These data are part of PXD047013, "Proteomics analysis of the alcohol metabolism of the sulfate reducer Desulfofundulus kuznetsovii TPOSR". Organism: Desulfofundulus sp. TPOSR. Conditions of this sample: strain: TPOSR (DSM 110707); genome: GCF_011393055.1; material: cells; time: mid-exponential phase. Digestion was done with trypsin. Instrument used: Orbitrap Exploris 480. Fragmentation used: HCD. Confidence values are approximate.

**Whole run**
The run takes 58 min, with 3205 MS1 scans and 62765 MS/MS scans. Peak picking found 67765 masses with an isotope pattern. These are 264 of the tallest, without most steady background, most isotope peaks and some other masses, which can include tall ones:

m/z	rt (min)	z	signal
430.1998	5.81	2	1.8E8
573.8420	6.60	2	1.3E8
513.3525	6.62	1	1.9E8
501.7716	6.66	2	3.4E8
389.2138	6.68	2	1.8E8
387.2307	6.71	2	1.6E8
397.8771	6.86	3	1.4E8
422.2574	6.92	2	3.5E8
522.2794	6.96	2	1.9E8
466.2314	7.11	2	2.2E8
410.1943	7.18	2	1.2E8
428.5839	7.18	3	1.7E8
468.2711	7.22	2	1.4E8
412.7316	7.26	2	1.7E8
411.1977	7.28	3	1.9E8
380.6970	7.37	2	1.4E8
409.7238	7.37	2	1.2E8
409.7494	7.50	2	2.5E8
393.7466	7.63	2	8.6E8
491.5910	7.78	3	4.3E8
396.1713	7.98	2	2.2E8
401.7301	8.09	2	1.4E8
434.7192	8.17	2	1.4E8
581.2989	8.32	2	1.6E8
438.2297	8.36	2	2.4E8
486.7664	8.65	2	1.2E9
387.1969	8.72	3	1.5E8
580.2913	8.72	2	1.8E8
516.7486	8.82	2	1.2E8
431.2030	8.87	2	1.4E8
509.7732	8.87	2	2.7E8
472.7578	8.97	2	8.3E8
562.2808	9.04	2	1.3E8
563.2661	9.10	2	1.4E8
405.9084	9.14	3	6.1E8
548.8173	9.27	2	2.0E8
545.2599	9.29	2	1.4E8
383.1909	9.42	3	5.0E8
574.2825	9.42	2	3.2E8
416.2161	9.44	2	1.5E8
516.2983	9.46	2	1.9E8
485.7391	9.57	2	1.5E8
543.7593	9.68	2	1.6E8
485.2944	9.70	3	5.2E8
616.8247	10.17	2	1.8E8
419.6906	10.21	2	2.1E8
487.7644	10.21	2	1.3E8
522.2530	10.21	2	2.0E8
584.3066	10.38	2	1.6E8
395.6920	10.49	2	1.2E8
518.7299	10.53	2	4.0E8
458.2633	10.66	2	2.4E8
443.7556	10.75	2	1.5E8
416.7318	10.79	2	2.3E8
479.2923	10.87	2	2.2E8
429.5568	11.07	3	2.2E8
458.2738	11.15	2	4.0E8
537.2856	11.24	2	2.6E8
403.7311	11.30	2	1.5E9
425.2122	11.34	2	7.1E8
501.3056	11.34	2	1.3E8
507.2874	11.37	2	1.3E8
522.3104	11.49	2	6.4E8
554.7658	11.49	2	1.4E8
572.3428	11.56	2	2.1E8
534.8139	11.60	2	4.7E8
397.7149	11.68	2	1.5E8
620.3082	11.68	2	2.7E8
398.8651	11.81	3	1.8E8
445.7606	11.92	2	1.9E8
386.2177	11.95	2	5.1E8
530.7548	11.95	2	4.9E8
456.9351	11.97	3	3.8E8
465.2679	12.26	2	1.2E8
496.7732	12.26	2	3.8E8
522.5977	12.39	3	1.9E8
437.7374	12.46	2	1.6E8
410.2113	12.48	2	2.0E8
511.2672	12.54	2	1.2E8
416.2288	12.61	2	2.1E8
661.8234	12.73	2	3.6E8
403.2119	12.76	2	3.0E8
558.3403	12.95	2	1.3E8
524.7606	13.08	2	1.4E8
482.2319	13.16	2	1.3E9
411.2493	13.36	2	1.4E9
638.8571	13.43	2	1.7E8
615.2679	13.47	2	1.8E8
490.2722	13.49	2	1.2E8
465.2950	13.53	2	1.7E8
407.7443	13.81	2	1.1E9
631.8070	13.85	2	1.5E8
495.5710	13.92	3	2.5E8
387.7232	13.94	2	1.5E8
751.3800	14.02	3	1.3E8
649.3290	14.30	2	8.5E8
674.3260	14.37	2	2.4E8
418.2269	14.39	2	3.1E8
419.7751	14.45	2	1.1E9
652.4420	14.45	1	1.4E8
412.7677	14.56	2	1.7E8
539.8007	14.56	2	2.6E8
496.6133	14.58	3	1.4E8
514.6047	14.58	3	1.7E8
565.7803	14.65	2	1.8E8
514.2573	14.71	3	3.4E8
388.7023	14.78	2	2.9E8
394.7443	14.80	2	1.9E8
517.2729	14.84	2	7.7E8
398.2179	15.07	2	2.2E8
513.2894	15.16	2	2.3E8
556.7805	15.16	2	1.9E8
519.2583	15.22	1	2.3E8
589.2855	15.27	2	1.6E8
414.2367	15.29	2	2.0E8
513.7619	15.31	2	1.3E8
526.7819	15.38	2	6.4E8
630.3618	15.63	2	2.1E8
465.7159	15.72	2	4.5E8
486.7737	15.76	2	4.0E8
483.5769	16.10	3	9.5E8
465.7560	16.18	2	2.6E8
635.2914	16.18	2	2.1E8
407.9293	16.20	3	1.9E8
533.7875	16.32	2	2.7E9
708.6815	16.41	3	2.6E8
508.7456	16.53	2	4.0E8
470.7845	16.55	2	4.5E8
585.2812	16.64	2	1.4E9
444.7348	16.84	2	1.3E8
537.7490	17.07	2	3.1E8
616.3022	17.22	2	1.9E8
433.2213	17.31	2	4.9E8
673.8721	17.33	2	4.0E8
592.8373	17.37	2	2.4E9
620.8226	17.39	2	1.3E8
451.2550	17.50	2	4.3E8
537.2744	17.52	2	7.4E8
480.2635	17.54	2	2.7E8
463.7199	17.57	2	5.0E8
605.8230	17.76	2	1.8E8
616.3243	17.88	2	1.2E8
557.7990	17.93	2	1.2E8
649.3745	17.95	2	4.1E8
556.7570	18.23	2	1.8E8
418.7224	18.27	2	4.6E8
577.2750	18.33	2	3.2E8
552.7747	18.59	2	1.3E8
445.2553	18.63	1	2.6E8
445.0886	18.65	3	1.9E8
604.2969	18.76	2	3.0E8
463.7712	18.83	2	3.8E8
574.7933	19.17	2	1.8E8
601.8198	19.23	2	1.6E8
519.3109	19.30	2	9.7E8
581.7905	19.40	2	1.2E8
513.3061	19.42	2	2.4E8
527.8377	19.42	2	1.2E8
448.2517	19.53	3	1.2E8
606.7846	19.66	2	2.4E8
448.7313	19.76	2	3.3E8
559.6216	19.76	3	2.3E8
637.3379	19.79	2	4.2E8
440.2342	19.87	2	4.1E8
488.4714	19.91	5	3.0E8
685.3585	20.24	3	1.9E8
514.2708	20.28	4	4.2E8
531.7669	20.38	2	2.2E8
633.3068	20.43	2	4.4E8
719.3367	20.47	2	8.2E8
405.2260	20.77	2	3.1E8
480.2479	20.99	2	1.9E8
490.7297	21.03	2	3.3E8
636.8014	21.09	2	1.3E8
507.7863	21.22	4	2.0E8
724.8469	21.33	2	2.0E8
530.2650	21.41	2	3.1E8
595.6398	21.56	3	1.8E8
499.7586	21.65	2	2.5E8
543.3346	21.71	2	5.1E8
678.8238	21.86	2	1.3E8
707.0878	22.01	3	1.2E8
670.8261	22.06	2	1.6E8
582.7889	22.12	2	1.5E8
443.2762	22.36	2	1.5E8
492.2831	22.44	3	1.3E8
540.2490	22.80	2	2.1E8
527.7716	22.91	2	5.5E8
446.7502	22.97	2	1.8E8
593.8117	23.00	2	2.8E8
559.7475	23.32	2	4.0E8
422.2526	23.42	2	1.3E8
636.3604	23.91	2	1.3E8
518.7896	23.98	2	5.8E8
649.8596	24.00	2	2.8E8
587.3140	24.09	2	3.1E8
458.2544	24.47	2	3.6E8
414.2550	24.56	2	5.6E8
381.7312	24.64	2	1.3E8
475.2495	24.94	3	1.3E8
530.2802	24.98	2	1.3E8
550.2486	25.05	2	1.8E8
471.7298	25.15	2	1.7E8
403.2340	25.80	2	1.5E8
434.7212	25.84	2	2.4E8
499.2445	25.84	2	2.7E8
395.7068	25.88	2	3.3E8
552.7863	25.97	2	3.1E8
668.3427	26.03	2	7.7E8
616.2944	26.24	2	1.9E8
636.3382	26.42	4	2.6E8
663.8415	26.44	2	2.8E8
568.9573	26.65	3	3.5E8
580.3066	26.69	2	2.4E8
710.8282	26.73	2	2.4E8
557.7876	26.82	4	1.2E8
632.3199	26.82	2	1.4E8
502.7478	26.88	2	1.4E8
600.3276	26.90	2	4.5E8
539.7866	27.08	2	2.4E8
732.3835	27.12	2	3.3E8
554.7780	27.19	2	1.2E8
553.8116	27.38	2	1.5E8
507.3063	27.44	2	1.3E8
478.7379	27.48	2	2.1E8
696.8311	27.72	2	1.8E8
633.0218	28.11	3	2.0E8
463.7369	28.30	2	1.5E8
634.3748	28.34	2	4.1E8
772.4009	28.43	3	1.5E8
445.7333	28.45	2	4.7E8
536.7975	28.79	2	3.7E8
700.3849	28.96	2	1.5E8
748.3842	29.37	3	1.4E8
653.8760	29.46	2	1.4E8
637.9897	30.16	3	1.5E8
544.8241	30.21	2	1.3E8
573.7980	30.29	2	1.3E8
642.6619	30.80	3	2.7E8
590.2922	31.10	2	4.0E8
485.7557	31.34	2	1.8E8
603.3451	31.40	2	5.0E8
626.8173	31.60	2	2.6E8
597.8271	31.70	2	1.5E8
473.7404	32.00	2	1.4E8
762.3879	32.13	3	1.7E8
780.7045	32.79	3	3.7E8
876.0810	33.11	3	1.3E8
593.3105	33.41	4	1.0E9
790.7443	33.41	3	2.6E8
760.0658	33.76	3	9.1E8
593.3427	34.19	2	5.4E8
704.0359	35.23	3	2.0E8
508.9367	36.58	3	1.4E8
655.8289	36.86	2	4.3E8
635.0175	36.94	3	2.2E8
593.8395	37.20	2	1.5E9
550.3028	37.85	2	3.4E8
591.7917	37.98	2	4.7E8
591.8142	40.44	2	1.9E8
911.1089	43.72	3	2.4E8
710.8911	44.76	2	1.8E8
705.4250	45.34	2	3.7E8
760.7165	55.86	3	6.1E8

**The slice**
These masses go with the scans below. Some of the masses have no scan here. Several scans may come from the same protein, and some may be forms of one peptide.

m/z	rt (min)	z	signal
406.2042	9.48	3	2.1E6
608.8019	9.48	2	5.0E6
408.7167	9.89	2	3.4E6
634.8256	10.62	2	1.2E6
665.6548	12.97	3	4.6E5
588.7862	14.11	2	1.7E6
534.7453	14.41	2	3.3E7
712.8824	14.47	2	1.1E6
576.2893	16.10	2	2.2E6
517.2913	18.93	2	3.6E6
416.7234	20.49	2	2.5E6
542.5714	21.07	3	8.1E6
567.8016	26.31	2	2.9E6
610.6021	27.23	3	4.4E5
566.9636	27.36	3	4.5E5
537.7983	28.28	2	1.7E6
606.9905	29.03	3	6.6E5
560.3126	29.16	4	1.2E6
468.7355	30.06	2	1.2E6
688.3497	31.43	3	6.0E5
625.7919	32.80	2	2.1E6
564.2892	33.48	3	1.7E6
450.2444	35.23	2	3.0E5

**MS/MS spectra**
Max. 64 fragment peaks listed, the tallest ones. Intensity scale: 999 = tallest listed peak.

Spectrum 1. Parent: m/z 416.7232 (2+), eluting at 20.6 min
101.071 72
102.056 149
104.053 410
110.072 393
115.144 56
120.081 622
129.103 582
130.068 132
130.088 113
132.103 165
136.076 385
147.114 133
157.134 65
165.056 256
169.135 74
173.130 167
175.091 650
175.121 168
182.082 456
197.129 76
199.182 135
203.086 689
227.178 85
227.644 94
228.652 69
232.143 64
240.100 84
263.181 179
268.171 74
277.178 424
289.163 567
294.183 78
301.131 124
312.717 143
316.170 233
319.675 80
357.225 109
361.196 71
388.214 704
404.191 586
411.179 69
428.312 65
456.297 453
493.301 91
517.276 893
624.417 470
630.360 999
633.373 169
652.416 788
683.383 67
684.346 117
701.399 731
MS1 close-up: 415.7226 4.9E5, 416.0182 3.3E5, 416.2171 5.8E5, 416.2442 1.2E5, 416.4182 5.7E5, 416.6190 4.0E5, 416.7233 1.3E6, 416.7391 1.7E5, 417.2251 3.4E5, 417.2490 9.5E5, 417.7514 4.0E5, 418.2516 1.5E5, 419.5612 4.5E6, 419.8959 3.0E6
What each peak is:
630.360: y6+
517.276: y5+
701.399: y7+
203.086: b2+
175.091: a2+
404.191: y4+
289.163: y3+
104.053: imm. M
316.170: b3+
175.121: y1+
199.182: int LL-CO
227.178: int LL
683.383: y7-H2O+
232.143: y2+
Likeliest peptide: MALLDGGR
Confidence: confident, 99%

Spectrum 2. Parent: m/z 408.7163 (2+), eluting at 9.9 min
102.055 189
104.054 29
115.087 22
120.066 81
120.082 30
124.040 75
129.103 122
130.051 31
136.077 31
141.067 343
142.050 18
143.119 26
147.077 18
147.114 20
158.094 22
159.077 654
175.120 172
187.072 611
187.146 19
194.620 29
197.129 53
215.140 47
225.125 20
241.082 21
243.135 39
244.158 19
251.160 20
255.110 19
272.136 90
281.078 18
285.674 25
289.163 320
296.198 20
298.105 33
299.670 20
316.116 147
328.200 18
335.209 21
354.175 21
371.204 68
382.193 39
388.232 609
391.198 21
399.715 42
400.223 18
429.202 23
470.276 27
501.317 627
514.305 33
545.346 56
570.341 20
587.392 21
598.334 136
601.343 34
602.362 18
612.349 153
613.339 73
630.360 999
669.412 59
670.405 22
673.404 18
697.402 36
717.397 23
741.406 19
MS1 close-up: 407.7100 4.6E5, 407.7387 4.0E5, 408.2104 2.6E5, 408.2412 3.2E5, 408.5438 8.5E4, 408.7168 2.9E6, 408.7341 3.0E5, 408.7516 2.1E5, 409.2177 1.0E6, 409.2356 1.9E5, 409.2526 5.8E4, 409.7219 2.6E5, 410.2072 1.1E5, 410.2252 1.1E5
What each peak is:
630.360: y5+
159.077: a2+
501.317: y4+
187.072: b2+
388.232: y3+
289.163: y2+
102.055: imm. E
175.120: y1+
612.349: y5-H2O+
316.116: b3+
272.136: y2-NH3+
613.339: y5-NH3+
371.204: y3-NH3+
215.140: int EL-CO
399.715: parent-H2O++
243.135: int EL
298.105: b3-H2O+
429.202: b4+
158.094: y1-NH3+
251.160: y4++
225.125: int EL-H2O
Likeliest peptide: GEELVNR
Confidence: confident, 98%

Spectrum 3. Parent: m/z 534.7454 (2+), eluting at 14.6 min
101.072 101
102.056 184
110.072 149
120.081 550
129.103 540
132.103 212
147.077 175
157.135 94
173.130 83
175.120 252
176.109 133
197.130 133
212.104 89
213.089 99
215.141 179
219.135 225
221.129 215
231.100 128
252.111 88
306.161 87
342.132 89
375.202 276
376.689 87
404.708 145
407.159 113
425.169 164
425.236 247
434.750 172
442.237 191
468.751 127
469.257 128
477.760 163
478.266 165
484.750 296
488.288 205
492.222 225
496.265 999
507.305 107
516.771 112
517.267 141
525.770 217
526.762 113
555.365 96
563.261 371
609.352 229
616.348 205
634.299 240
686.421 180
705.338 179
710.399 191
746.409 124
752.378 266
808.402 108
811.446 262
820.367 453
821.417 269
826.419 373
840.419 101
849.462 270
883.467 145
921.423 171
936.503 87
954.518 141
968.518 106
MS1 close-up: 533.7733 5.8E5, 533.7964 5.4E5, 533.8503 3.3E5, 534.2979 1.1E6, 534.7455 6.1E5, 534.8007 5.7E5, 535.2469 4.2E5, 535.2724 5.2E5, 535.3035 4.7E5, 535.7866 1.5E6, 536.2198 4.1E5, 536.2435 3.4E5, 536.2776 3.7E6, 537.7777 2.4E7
What each peak is:
120.081: imm. F
820.367: y8+
563.261: y5+
175.120: y1+
634.299: y6+
492.222: y4+
221.129: a2+
102.056: imm. E
705.338: y7+
921.423: y9+
306.161: y2+
Likeliest peptide: FTDAAAGEMR
Confidence: confident, 99%

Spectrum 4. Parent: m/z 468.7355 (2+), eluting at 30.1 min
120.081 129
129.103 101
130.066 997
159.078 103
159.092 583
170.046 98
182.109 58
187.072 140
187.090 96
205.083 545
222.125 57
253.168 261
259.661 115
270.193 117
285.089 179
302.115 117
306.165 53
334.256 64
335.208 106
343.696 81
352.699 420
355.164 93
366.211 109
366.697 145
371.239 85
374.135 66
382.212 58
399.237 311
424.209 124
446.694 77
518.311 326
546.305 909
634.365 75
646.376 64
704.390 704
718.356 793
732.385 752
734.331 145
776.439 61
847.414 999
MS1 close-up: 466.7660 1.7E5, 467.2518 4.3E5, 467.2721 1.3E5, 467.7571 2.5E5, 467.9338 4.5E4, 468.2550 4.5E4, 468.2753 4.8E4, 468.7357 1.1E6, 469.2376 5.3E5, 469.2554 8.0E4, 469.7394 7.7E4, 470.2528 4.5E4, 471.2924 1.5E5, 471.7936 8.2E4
What each peak is:
847.414: b6+
546.305: b4+
732.385: b5+
704.390: a5+
159.092: imm. W
205.083: y2+
518.311: a4+
399.237: b3+
253.168: b2-NH3+
366.697: b5++
187.072: y2-H2O+
120.081: imm. F
424.209: b6++
270.193: b2+
302.115: int WD
371.239: a3+
382.212: b3-NH3+
Likeliest peptide: LREFWDA
Confidence: fairly confident, 95%

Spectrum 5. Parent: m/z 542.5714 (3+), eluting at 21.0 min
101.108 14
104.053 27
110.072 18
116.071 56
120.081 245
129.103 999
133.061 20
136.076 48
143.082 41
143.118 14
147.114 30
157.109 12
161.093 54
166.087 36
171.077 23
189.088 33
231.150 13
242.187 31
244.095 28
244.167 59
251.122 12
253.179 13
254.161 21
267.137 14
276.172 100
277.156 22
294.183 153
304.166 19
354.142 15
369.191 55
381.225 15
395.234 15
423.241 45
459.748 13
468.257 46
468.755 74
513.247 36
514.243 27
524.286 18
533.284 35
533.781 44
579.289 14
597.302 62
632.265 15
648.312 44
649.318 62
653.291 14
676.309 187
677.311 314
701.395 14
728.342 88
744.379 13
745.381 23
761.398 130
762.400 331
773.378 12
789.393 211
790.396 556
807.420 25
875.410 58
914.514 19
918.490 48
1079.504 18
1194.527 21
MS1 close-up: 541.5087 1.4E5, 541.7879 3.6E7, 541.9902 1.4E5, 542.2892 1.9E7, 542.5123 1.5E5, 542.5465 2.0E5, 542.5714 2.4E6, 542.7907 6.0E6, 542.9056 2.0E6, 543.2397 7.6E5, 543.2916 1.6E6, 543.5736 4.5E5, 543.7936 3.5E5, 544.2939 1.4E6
What each peak is:
129.103: y1-H2O+
120.081: imm. F
728.342: y6+
597.302: y5+
244.167: y2+
875.410: y7+
161.093: a2+
468.257: y4+
189.088: b2+
147.114: y1+
104.053: imm. M
171.077: b2-H2O+
1194.527: y10+
1079.504: y9+
110.072: imm. H
381.225: y3+
653.291: y11-NH3++
579.289: y5-H2O+
101.108: imm. K
Likeliest peptide: STDQDGFFMESHPK
Confidence: confident, 99%

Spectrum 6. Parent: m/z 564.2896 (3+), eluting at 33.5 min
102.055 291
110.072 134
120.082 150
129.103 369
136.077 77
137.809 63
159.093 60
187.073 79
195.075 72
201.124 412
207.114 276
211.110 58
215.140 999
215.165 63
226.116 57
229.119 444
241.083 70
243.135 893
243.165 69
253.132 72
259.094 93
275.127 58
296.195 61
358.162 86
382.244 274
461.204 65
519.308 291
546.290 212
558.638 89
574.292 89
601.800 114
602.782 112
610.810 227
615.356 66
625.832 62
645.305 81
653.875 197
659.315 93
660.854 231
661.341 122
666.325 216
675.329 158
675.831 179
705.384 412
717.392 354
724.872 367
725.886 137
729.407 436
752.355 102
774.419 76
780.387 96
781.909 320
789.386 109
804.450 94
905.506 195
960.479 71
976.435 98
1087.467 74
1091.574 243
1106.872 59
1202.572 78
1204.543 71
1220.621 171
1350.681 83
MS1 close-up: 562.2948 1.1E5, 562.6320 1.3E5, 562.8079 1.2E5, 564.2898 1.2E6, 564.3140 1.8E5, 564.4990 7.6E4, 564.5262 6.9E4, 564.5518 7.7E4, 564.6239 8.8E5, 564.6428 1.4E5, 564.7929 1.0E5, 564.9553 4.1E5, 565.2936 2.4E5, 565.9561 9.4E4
What each peak is:
215.140: a2+
243.135: b2+
229.119: int EV
201.124: int TV
705.384: y5+
724.872: y12++
519.308: y4+
102.055: imm. E
382.244: y3+
1091.574: y9+
610.810: y10++
666.325: y11-H2O++
546.290: y9++
905.506: y7+
675.831: y11++ M+1
1220.621: y10+
675.329: y11++
110.072: imm. H
601.800: y10-H2O++
789.386: y13++
780.387: b13++
804.450: y6+
259.094: int EE
574.292: int WHHI
358.162: int EVE
187.073: int EG
1202.572: y10-H2O+
241.083: int EE-H2O
159.093: imm. W
211.110: int EV-H2O
275.127: int HH
Likeliest peptide: LEVEEGETVWHHIL
Confidence: confident, 99%

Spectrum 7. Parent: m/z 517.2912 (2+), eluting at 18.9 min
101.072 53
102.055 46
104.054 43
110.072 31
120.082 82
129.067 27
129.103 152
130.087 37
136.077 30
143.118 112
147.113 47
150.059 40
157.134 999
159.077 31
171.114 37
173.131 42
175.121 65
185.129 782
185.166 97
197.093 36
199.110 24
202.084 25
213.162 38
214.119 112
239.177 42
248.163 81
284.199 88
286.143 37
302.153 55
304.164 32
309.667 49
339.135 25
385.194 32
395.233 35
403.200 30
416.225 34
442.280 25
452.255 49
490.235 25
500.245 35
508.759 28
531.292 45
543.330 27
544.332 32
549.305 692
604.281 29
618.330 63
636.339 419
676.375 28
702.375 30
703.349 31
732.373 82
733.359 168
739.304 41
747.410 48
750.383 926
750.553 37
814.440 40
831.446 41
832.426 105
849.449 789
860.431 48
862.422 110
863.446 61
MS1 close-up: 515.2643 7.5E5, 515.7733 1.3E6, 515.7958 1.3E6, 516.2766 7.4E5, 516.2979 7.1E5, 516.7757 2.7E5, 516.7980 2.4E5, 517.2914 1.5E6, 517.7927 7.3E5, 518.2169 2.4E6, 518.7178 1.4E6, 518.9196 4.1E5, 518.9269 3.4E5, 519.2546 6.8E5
What each peak is:
157.134: a2+
750.383: y7+
849.449: y8+
185.129: b2+
549.305: y5+
636.339: y6+
733.359: y7-NH3+
129.103: y1-H2O+
214.119: int VN
832.426: y8-NH3+
185.166: int LV-CO
284.199: b3+
120.082: imm. F
732.373: y7-H2O+
248.163: y2+
618.330: y6-H2O+
302.153: int PGF
452.255: y4+
309.667: y6-H2O++
147.113: y1+
531.292: y5-H2O+
831.446: y8-H2O+
213.162: int LV
130.087: y1-NH3+
395.233: y3+
416.225: y8-H2O++
403.200: int PGFT
202.084: int NS
Likeliest peptide: ALVNSPGFTK
Confidence: confident, 99%

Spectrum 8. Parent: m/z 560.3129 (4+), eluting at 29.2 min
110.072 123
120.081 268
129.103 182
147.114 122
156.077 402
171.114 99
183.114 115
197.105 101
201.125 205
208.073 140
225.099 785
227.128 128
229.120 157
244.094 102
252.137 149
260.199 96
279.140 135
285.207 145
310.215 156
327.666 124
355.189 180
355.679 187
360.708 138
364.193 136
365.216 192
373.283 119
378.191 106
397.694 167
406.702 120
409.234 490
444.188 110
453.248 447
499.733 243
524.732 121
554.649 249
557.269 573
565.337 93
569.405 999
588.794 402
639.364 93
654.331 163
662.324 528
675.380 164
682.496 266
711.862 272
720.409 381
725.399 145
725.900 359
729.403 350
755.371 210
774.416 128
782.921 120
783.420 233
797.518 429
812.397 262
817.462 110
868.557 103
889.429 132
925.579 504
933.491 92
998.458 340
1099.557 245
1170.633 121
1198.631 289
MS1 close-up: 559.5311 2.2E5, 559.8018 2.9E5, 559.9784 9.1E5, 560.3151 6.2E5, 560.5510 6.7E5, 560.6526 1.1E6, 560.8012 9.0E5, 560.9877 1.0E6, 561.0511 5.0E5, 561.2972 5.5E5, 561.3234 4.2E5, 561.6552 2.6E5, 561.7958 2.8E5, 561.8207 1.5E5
What each peak is: -
Likeliest peptide: no confident match

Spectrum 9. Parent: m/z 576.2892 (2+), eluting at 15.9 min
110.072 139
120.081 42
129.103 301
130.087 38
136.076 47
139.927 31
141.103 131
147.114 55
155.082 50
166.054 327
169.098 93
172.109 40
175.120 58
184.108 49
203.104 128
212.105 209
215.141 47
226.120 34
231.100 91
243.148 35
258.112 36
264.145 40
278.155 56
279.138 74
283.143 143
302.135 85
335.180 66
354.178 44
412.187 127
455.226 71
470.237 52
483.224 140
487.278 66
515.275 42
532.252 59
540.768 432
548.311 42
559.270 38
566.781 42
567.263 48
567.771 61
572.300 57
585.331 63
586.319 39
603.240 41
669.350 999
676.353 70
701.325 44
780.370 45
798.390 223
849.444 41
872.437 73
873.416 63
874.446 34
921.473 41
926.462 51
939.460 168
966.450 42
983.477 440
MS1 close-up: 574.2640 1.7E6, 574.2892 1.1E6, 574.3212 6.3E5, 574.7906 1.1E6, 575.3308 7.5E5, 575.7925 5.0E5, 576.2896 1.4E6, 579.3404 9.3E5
What each peak is:
669.350: y6+
983.477: y9+
540.768: y10++
798.390: y7+
212.105: int GPG
283.143: int PGQ
483.224: b5+
141.103: a2+
412.187: int PGQE
169.098: b2+
455.226: a5+
335.180: y6++
567.771: parent-NH3++
532.252: y10-NH3++
175.120: y1+
572.300: y5+
926.462: y8+
155.082: int PG
354.178: b4+
966.450: y9-NH3+
515.275: y4+
258.112: int QE
226.120: b3+
Likeliest peptide: APGQEPGPGWR
Confidence: confident, 99%

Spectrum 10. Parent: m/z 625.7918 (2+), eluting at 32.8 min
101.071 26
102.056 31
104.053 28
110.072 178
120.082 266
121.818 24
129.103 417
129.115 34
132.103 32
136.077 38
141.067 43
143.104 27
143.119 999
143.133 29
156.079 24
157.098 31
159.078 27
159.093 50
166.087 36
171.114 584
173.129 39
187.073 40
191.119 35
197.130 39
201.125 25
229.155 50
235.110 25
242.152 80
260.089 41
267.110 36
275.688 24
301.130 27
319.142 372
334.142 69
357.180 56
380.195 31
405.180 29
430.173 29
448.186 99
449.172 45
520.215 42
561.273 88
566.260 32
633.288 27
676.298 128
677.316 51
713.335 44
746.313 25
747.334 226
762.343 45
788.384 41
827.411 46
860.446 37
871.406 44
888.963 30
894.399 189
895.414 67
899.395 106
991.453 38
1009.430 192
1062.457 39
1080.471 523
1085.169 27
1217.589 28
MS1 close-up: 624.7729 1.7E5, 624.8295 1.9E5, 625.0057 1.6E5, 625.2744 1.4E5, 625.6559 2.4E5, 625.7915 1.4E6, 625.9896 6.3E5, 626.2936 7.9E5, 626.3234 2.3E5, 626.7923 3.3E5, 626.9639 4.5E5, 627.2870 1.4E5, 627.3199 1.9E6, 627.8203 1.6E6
What each peak is:
143.119: a2+
171.114: b2+
1080.471: y9+
319.142: y2+
120.082: imm. F
747.334: y6+
1009.430: y8+
894.399: y7+
110.072: imm. H
676.298: y5+
448.186: y3+
561.273: y4+
242.152: b3+
334.142: int ADF
357.180: b4+
449.172: int DFAD
187.073: int AD
1062.457: y9-H2O+
136.077: imm. Y
267.110: int EH
102.056: imm. E
380.195: int LEH
430.173: y3-H2O+
405.180: int ADFA
301.130: y2-H2O+
159.078: int AD-CO
Likeliest peptide: AVADFADLEHY
Confidence: confident, 99%

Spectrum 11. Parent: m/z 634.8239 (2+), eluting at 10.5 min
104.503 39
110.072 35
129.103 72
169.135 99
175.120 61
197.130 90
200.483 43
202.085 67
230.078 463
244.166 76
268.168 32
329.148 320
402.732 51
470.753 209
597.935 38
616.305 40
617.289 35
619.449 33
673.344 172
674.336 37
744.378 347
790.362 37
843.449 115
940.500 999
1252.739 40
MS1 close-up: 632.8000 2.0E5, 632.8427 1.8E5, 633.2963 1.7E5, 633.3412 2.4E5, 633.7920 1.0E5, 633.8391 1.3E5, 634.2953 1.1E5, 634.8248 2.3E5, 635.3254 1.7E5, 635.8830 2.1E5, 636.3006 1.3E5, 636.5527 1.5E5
What each peak is:
940.500: y10+
230.078: b2+
744.378: y8+
329.148: b3+
470.753: y10++
673.344: y7+
843.449: y9+
169.135: int VP-CO
197.130: int VP
202.085: a2+
175.120: y1+
268.168: int PVA
Likeliest peptide: NDVPVAGGNAAQR
Confidence: confident, 99%

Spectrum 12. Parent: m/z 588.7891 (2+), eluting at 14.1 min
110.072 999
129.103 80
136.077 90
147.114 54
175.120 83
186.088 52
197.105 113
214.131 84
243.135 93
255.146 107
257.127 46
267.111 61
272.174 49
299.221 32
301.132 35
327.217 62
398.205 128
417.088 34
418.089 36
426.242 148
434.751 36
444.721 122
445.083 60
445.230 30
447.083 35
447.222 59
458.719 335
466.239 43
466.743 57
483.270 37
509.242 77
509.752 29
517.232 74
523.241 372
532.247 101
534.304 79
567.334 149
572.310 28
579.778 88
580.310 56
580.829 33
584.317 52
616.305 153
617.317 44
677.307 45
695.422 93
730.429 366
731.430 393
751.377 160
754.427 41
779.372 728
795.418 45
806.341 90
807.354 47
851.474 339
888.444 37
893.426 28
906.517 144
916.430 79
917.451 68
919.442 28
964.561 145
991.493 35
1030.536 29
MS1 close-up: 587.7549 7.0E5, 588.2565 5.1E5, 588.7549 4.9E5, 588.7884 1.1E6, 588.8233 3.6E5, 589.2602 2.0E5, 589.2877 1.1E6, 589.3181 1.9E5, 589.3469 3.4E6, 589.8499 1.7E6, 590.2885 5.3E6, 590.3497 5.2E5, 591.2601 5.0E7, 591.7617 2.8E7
What each peak is:
110.072: imm. H
779.372: b7+
523.241: b9++
458.719: b8++
751.377: a7+
616.305: b6+
398.205: y3+
243.135: y2-H2O+
136.077: imm. Y
579.778: parent-H2O++
214.131: int RG
916.430: b8+
267.111: int HE
301.132: int YH
Likeliest peptide: SRGSEVYHEL
Confidence: confident, 98%

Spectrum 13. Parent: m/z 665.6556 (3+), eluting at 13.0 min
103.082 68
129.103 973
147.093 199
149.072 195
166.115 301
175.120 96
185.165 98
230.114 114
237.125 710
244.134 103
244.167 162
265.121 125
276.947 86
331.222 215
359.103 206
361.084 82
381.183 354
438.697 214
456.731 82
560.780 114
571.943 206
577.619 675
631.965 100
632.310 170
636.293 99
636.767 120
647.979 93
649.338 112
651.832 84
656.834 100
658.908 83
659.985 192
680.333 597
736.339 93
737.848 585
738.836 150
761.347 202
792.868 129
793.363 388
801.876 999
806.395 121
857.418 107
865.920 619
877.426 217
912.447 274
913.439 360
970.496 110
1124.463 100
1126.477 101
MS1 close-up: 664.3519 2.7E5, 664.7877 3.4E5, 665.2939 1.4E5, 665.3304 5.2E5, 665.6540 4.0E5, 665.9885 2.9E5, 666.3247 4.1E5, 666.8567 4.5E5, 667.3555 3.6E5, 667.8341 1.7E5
What each peak is:
801.876: y14++
237.125: a2+
577.619: y15+++
865.920: y15++
680.333: y12++
737.848: y13++
793.363: y14-NH3++
381.183: y6++
166.115: y2++
331.222: y2+
438.697: y7++
659.985: parent-NH3+++
792.868: y14-H2O++
265.121: b2+
857.418: y15-NH3++
175.120: y1+
Likeliest peptide: TYKQDGVIVDDGEEDRR
Confidence: confident, 99%

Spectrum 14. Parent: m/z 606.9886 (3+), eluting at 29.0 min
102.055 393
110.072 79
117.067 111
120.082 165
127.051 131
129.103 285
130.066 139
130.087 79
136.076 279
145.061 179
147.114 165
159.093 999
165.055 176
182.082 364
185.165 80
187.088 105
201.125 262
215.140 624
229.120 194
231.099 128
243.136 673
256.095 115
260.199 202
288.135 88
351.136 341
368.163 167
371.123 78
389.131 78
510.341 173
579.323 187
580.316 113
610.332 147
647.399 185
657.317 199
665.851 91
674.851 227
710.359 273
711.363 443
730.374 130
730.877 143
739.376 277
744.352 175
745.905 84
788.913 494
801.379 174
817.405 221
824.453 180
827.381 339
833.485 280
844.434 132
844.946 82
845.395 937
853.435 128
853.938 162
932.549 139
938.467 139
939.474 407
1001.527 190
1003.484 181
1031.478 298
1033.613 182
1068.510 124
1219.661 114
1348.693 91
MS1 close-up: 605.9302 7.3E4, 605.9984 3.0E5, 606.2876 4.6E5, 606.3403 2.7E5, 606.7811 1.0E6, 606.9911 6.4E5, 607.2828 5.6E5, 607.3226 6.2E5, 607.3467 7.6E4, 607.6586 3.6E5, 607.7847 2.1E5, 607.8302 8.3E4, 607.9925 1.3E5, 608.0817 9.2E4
Relative to scan 6, this peptide measures about 128.10 Da heavier. Shared peaks include that scan's b2+. Shifted by that mass: scan 6's y3+ to 510.341 (y4+ here), y4+ to 647.399 (y5+ here), y5+ to 833.485 (y6+ here), y6+ to 932.549 (y7+ here), y7+ to 1033.613 (y8+ here).
What each peak is:
159.093: imm. W
243.136: b2+
215.140: a2+
788.913: y13++
102.055: imm. E
129.103: y1-H2O+
833.485: y6+
739.376: y12++
201.125: int TV
674.851: y11++
260.199: y2+
657.317: b6+
229.120: int EV
647.399: y5+
1033.613: y8+
510.341: y4+
147.114: y1+
853.938: y14++ M+1
610.332: y10++
730.877: y12-H2O++ M+1
932.549: y7+
844.434: y14-H2O++
730.374: y12-H2O++
853.435: y14++
231.099: int ET
1219.661: y10+
1348.693: y11+
665.851: y11-H2O++
130.087: y1-NH3+
110.072: imm. H
Likeliest peptide: LEVEEGETVWHHILK
Confidence: confident, 99%

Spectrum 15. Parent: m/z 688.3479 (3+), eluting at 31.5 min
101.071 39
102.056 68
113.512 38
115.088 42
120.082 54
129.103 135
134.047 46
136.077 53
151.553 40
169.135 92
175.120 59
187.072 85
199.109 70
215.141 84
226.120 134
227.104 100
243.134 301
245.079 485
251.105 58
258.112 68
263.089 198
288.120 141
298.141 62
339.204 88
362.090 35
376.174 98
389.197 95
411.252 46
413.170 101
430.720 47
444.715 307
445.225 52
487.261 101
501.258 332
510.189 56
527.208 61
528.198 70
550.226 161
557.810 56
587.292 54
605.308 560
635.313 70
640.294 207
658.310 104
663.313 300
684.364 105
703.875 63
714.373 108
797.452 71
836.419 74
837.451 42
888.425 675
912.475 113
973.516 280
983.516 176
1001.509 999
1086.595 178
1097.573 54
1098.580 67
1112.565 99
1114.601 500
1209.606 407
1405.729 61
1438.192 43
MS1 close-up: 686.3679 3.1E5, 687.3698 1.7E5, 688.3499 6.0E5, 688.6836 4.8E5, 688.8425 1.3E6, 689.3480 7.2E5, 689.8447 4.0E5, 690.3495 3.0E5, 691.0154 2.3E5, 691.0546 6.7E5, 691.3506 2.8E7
What each peak is:
605.308: y10++
1209.606: y10+
640.294: b6-H2O+
983.516: y8+
288.120: int ETG
912.475: y7+
684.364: y5+
658.310: b6+
413.170: int PEAD
1112.565: y9+
836.419: b8-H2O+
797.452: y6+
528.198: b5-NH3+
102.056: imm. E
258.112: b2+
298.141: int PEA
527.208: b5-H2O+
1405.729: y12+
175.120: y1+
411.252: y3+
101.071: a1+
Likeliest peptide: QETGELPVPEADLSWHVR
Confidence: confident, 99%

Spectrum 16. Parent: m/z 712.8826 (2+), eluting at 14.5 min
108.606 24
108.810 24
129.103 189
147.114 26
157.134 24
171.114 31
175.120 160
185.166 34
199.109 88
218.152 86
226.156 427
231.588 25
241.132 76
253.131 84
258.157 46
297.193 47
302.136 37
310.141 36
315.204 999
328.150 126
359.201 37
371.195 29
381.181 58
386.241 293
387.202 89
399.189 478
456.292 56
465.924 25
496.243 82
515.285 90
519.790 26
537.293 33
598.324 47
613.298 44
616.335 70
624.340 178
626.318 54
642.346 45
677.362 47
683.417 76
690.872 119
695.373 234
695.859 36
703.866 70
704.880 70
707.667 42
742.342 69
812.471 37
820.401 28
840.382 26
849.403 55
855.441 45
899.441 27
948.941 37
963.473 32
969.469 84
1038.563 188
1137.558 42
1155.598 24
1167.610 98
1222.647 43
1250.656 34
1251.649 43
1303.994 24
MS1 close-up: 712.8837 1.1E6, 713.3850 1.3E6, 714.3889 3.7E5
What each peak is:
1038.563: y9+
175.120: y1+
1167.610: y10+
387.202: b3+
969.469: b8+
683.417: y6+
241.132: b2-NH3+
703.866: parent-H2O++
742.342: b6+
456.292: y4+
258.157: b2+
613.298: b5+
1251.649: b11+ M+1
1222.647: a11+
1137.558: b10+
359.201: a3+
812.471: y7+
1250.656: b11+
519.790: y9++
Likeliest peptide: TREPEEINPAIR
Confidence: confident, 99%

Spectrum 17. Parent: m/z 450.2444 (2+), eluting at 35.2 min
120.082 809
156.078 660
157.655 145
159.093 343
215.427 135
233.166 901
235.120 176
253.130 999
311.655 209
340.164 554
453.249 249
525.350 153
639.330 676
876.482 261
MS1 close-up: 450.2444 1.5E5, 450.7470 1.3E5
What each peak is:
253.130: y2+
233.166: a2+
120.082: imm. F
639.330: y5+
156.078: y1+
340.164: y3+
159.093: imm. W
453.249: y4+
235.120: y2-H2O+
Likeliest peptide: LFWISPH
Confidence: confident, 99%

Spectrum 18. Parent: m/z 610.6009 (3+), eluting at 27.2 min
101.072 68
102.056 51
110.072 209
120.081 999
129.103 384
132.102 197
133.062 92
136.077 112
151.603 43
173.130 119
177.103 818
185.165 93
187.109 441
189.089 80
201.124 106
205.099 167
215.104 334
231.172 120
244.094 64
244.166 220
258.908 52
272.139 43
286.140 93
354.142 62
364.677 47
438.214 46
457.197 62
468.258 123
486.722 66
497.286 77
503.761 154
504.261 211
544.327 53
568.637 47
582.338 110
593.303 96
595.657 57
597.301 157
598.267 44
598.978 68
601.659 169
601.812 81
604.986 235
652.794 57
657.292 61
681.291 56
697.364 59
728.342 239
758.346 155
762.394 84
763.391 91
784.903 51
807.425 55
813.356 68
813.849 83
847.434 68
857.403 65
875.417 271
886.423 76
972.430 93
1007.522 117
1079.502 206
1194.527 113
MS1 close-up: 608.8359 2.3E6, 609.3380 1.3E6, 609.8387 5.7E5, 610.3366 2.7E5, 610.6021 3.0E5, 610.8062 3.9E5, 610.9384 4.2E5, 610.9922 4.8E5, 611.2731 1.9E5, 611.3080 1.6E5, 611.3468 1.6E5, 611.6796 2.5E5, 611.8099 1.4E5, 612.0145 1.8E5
Against scan 5, this peptide measures about 204.09 Da heavier. Recurring here: scan 5's y2+, y4+, y5+, y6+, y7+, y9+ and y10+.
What each peak is:
120.081: imm. F
177.103: a2+
129.103: y1-H2O+
875.417: y7+
728.342: y6+
244.166: y2+
110.072: imm. H
1079.502: y9+
205.099: b2+
597.301: y5+
468.258: y4+
1194.527: y10+
189.089: int ST
813.356: y14++
101.072: imm. Q
857.403: y7-H2O+
244.094: int DQ
354.142: int ESH
652.794: y11-H2O++
102.056: imm. E
364.677: y6++
438.214: y7++
Likeliest peptide: GFSTDQDGFFMESHPK
Confidence: confident, 99%

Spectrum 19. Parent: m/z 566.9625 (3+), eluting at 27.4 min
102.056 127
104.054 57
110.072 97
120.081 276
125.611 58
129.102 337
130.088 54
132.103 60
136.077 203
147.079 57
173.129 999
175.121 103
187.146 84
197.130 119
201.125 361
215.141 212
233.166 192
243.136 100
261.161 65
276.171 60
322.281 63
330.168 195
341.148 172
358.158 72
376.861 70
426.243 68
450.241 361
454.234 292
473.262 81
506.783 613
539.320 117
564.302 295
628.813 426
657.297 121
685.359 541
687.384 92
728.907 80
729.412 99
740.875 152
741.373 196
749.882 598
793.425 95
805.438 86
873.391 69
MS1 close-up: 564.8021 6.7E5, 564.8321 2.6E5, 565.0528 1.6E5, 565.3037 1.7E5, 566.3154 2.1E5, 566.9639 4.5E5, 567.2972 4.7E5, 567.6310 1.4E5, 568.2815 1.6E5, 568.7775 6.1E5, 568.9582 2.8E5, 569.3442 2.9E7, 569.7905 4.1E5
What each peak is:
173.129: a2+
506.783: y9++
749.882: y13++
685.359: y12++
628.813: y11++
201.125: b2+
450.241: y8++
564.302: y10++
215.141: int LE-CO
741.373: y13-NH3++
330.168: b3+
740.875: y13-H2O++
102.056: imm. E
175.121: y1+
243.136: int LE
687.384: y6+
Likeliest peptide: SLELEDLPDEAGVRR
Confidence: confident, 99%

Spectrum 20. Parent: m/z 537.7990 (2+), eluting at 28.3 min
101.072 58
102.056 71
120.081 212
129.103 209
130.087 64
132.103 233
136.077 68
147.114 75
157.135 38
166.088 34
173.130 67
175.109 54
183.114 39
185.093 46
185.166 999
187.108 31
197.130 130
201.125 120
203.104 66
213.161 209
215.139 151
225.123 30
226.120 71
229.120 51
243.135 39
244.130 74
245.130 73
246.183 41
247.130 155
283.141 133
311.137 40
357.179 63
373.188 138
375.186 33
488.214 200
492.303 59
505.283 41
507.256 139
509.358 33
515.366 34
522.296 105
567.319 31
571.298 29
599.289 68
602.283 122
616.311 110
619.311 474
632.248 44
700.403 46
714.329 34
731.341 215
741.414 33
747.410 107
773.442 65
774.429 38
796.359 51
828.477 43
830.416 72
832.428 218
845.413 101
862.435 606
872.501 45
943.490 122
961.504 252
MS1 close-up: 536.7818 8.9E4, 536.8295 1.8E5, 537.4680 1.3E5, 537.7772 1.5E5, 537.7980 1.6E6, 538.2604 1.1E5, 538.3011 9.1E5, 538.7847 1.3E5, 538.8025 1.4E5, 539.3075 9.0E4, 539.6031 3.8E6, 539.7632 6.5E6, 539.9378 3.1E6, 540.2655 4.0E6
What each peak is:
185.166: a2+
862.435: y7+
619.311: y5+
961.504: y8+
132.103: y1+
120.081: imm. F
213.161: b2+
488.214: int PFQD
247.130: y2+
373.188: int PFQ
943.490: b8+
602.283: y5-NH3+
747.410: y6+
845.413: y7-NH3+
244.130: int DK
245.130: int PF
357.179: y3-H2O+
101.072: imm. Q
229.120: y2-H2O+
700.403: b6+
375.186: y3+
Likeliest peptide: LVDKPFQDL
Confidence: confident, 99%

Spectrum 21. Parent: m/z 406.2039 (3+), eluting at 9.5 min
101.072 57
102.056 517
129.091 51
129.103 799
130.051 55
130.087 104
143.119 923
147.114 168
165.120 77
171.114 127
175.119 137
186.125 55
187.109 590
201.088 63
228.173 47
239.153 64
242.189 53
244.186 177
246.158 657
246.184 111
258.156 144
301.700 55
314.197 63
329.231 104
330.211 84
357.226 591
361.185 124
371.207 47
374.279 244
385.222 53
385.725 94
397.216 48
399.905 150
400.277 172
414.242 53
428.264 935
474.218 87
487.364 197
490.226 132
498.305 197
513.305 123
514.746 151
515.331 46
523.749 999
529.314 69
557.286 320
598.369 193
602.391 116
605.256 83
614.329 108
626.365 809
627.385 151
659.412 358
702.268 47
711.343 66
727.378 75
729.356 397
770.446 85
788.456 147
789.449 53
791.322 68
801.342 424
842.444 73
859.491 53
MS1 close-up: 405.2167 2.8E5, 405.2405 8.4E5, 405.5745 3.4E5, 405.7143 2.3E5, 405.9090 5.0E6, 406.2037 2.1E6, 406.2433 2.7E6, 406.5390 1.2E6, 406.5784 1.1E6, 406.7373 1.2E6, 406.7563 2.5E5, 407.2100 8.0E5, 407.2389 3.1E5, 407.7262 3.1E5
What each peak is:
523.749: y9++
143.119: a2+
246.158: y2+
102.056: imm. E
514.746: y9-H2O++
175.119: y1+
490.226: y4+
171.114: b2+
361.185: y3+
474.218: y8++
605.256: y5+
727.378: b7+
791.322: y7+
242.189: a3+
371.207: int VRD
Likeliest peptide: GIVRDADEDAR
Confidence: confident, 99%

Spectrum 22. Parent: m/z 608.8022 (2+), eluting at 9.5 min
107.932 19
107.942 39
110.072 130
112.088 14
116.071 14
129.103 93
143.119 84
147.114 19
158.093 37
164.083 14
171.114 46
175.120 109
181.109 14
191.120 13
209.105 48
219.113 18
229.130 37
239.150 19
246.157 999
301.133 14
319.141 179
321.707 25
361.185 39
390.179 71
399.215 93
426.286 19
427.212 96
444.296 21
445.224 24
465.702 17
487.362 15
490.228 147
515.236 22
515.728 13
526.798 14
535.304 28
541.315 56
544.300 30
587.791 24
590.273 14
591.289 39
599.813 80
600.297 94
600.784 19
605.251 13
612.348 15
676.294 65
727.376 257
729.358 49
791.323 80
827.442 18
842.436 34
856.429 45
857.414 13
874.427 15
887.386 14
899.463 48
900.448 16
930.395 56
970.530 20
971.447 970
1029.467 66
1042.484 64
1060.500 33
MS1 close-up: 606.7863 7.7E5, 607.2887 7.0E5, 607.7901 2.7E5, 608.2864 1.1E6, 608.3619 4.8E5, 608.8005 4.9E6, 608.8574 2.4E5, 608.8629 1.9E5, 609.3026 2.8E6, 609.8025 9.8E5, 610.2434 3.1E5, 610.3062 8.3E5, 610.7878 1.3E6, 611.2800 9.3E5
Same neutral mass as scan 21, at another charge and at about the same time. Shared peaks include scan 21's b2+, b7+, y1+, y2+, y3+, y4+, y5+ and y7+.
What each peak is:
246.157: y2+
971.447: b9+
727.376: b7+
490.228: y4+
175.120: y1+
600.297: parent-NH3++
143.119: a2+
791.323: y7+
1029.467: y9-NH3+
676.294: y6+
1042.484: b10+
541.315: b5+
930.395: y8-NH3+
171.114: b2+
856.429: b8+
361.185: y3+
158.093: y1-NH3+
229.130: y2-NH3+
515.236: y9-NH3++
426.286: b4+
465.702: y8-NH3++
612.348: b6+
112.088: imm. R-NH3
605.251: y5+
Likeliest peptide: GIVRDADEDAR
Confidence: confident, 99%

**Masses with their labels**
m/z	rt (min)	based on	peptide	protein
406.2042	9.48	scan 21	GIVRDADEDAR	DUF4276 family protein (A0A6N7IN56)
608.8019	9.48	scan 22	GIVRDADEDAR	DUF4276 family protein (A0A6N7IN56)
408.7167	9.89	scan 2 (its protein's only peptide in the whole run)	GEELVNR	asparaginase (A0A1M6DWQ6) (rests on one peptide)
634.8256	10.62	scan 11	NDVPVAGGNAAQR	DUF1156 domain-containing protein (A0A6N7ISJ9)
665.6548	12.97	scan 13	TYKQDGVIVDDGEEDRR	DNA-binding transcriptional regulator, Lrp family (A0A1M6KAD2)
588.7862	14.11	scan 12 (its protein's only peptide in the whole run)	SRGSEVYHEL	Sporulation initiation inhibitor protein Soj (A0A1M6D308) (rests on one peptide)
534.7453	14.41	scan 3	FTDAAAGEMR	addA
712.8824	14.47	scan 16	TREPEEINPAIR	endopeptidase La (A0A1M6D3Z8)
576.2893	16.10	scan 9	APGQEPGPGWR	addA
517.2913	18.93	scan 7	ALVNSPGFTK	DUF4276 family protein (A0A6N7IN56)
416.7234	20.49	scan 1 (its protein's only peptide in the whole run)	MALLDGGR	Acyl-CoA dehydrogenase (A0A6N7IPM1) (rests on one peptide)
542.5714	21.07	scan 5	STDQDGFFMESHPK	Heterodisulfide reductase subunit A (A0A1M6DHM5)
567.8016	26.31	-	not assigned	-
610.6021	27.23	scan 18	GFSTDQDGFFMESHPK	Heterodisulfide reductase subunit A (A0A1M6DHM5)
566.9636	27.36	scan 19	SLELEDLPDEAGVRR	addA
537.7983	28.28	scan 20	LVDKPFQDL	addA
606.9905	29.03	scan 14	LEVEEGETVWHHILK	Uncharacterized protein (A0A1M6G6D5)
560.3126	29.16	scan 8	not assigned	-
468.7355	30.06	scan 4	LREFWDA	DUF1156 domain-containing protein (A0A6N7ISJ9)
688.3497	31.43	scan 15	QETGELPVPEADLSWHVR	DUF1156 domain-containing protein (A0A6N7ISJ9)
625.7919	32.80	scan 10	AVADFADLEHY	addA
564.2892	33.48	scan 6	LEVEEGETVWHHIL	Uncharacterized protein (A0A1M6G6D5)
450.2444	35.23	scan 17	LFWISPH	addA

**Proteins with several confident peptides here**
- Scans 3, 9, 10, 17, 19 and 20: 6 peptides of ATP-dependent helicase/nuclease subunit A (addA, A0A1M6H9V7, Desulfofundulus thermosubterraneus). These scans cover residues 60-69, 271-279, 367-377, 476-486, 1050-1056 and 1143-1157 of its 1304 residues.
- Scans 4, 11 and 15: 3 peptides of DUF1156 domain-containing protein (GFC01_12360, A0A6N7ISJ9, Desulfofundulus thermobenzoicus). These scans cover residues 247-264, 394-406 and 832-838 of its 1089 residues.
- Scans 5 and 18: 2 peptides of Heterodisulfide reductase subunit A (SAMN02745219_00919, A0A1M6DHM5, Desulfofundulus thermosubterraneus). These scans cover residues 310-325 of its 460 residues.
- Scans 6 and 14: 2 peptides of Uncharacterized protein (SAMN02745219_01645, A0A1M6G6D5, Desulfofundulus thermosubterraneus). These scans cover residues 70-84 of its 119 residues.
- Scans 7, 21 and 22: 2 peptides of DUF4276 family protein (GFC01_00430, A0A6N7IN56, Desulfofundulus thermobenzoicus). These scans cover residues 55-64 and 69-79 of its 206 residues.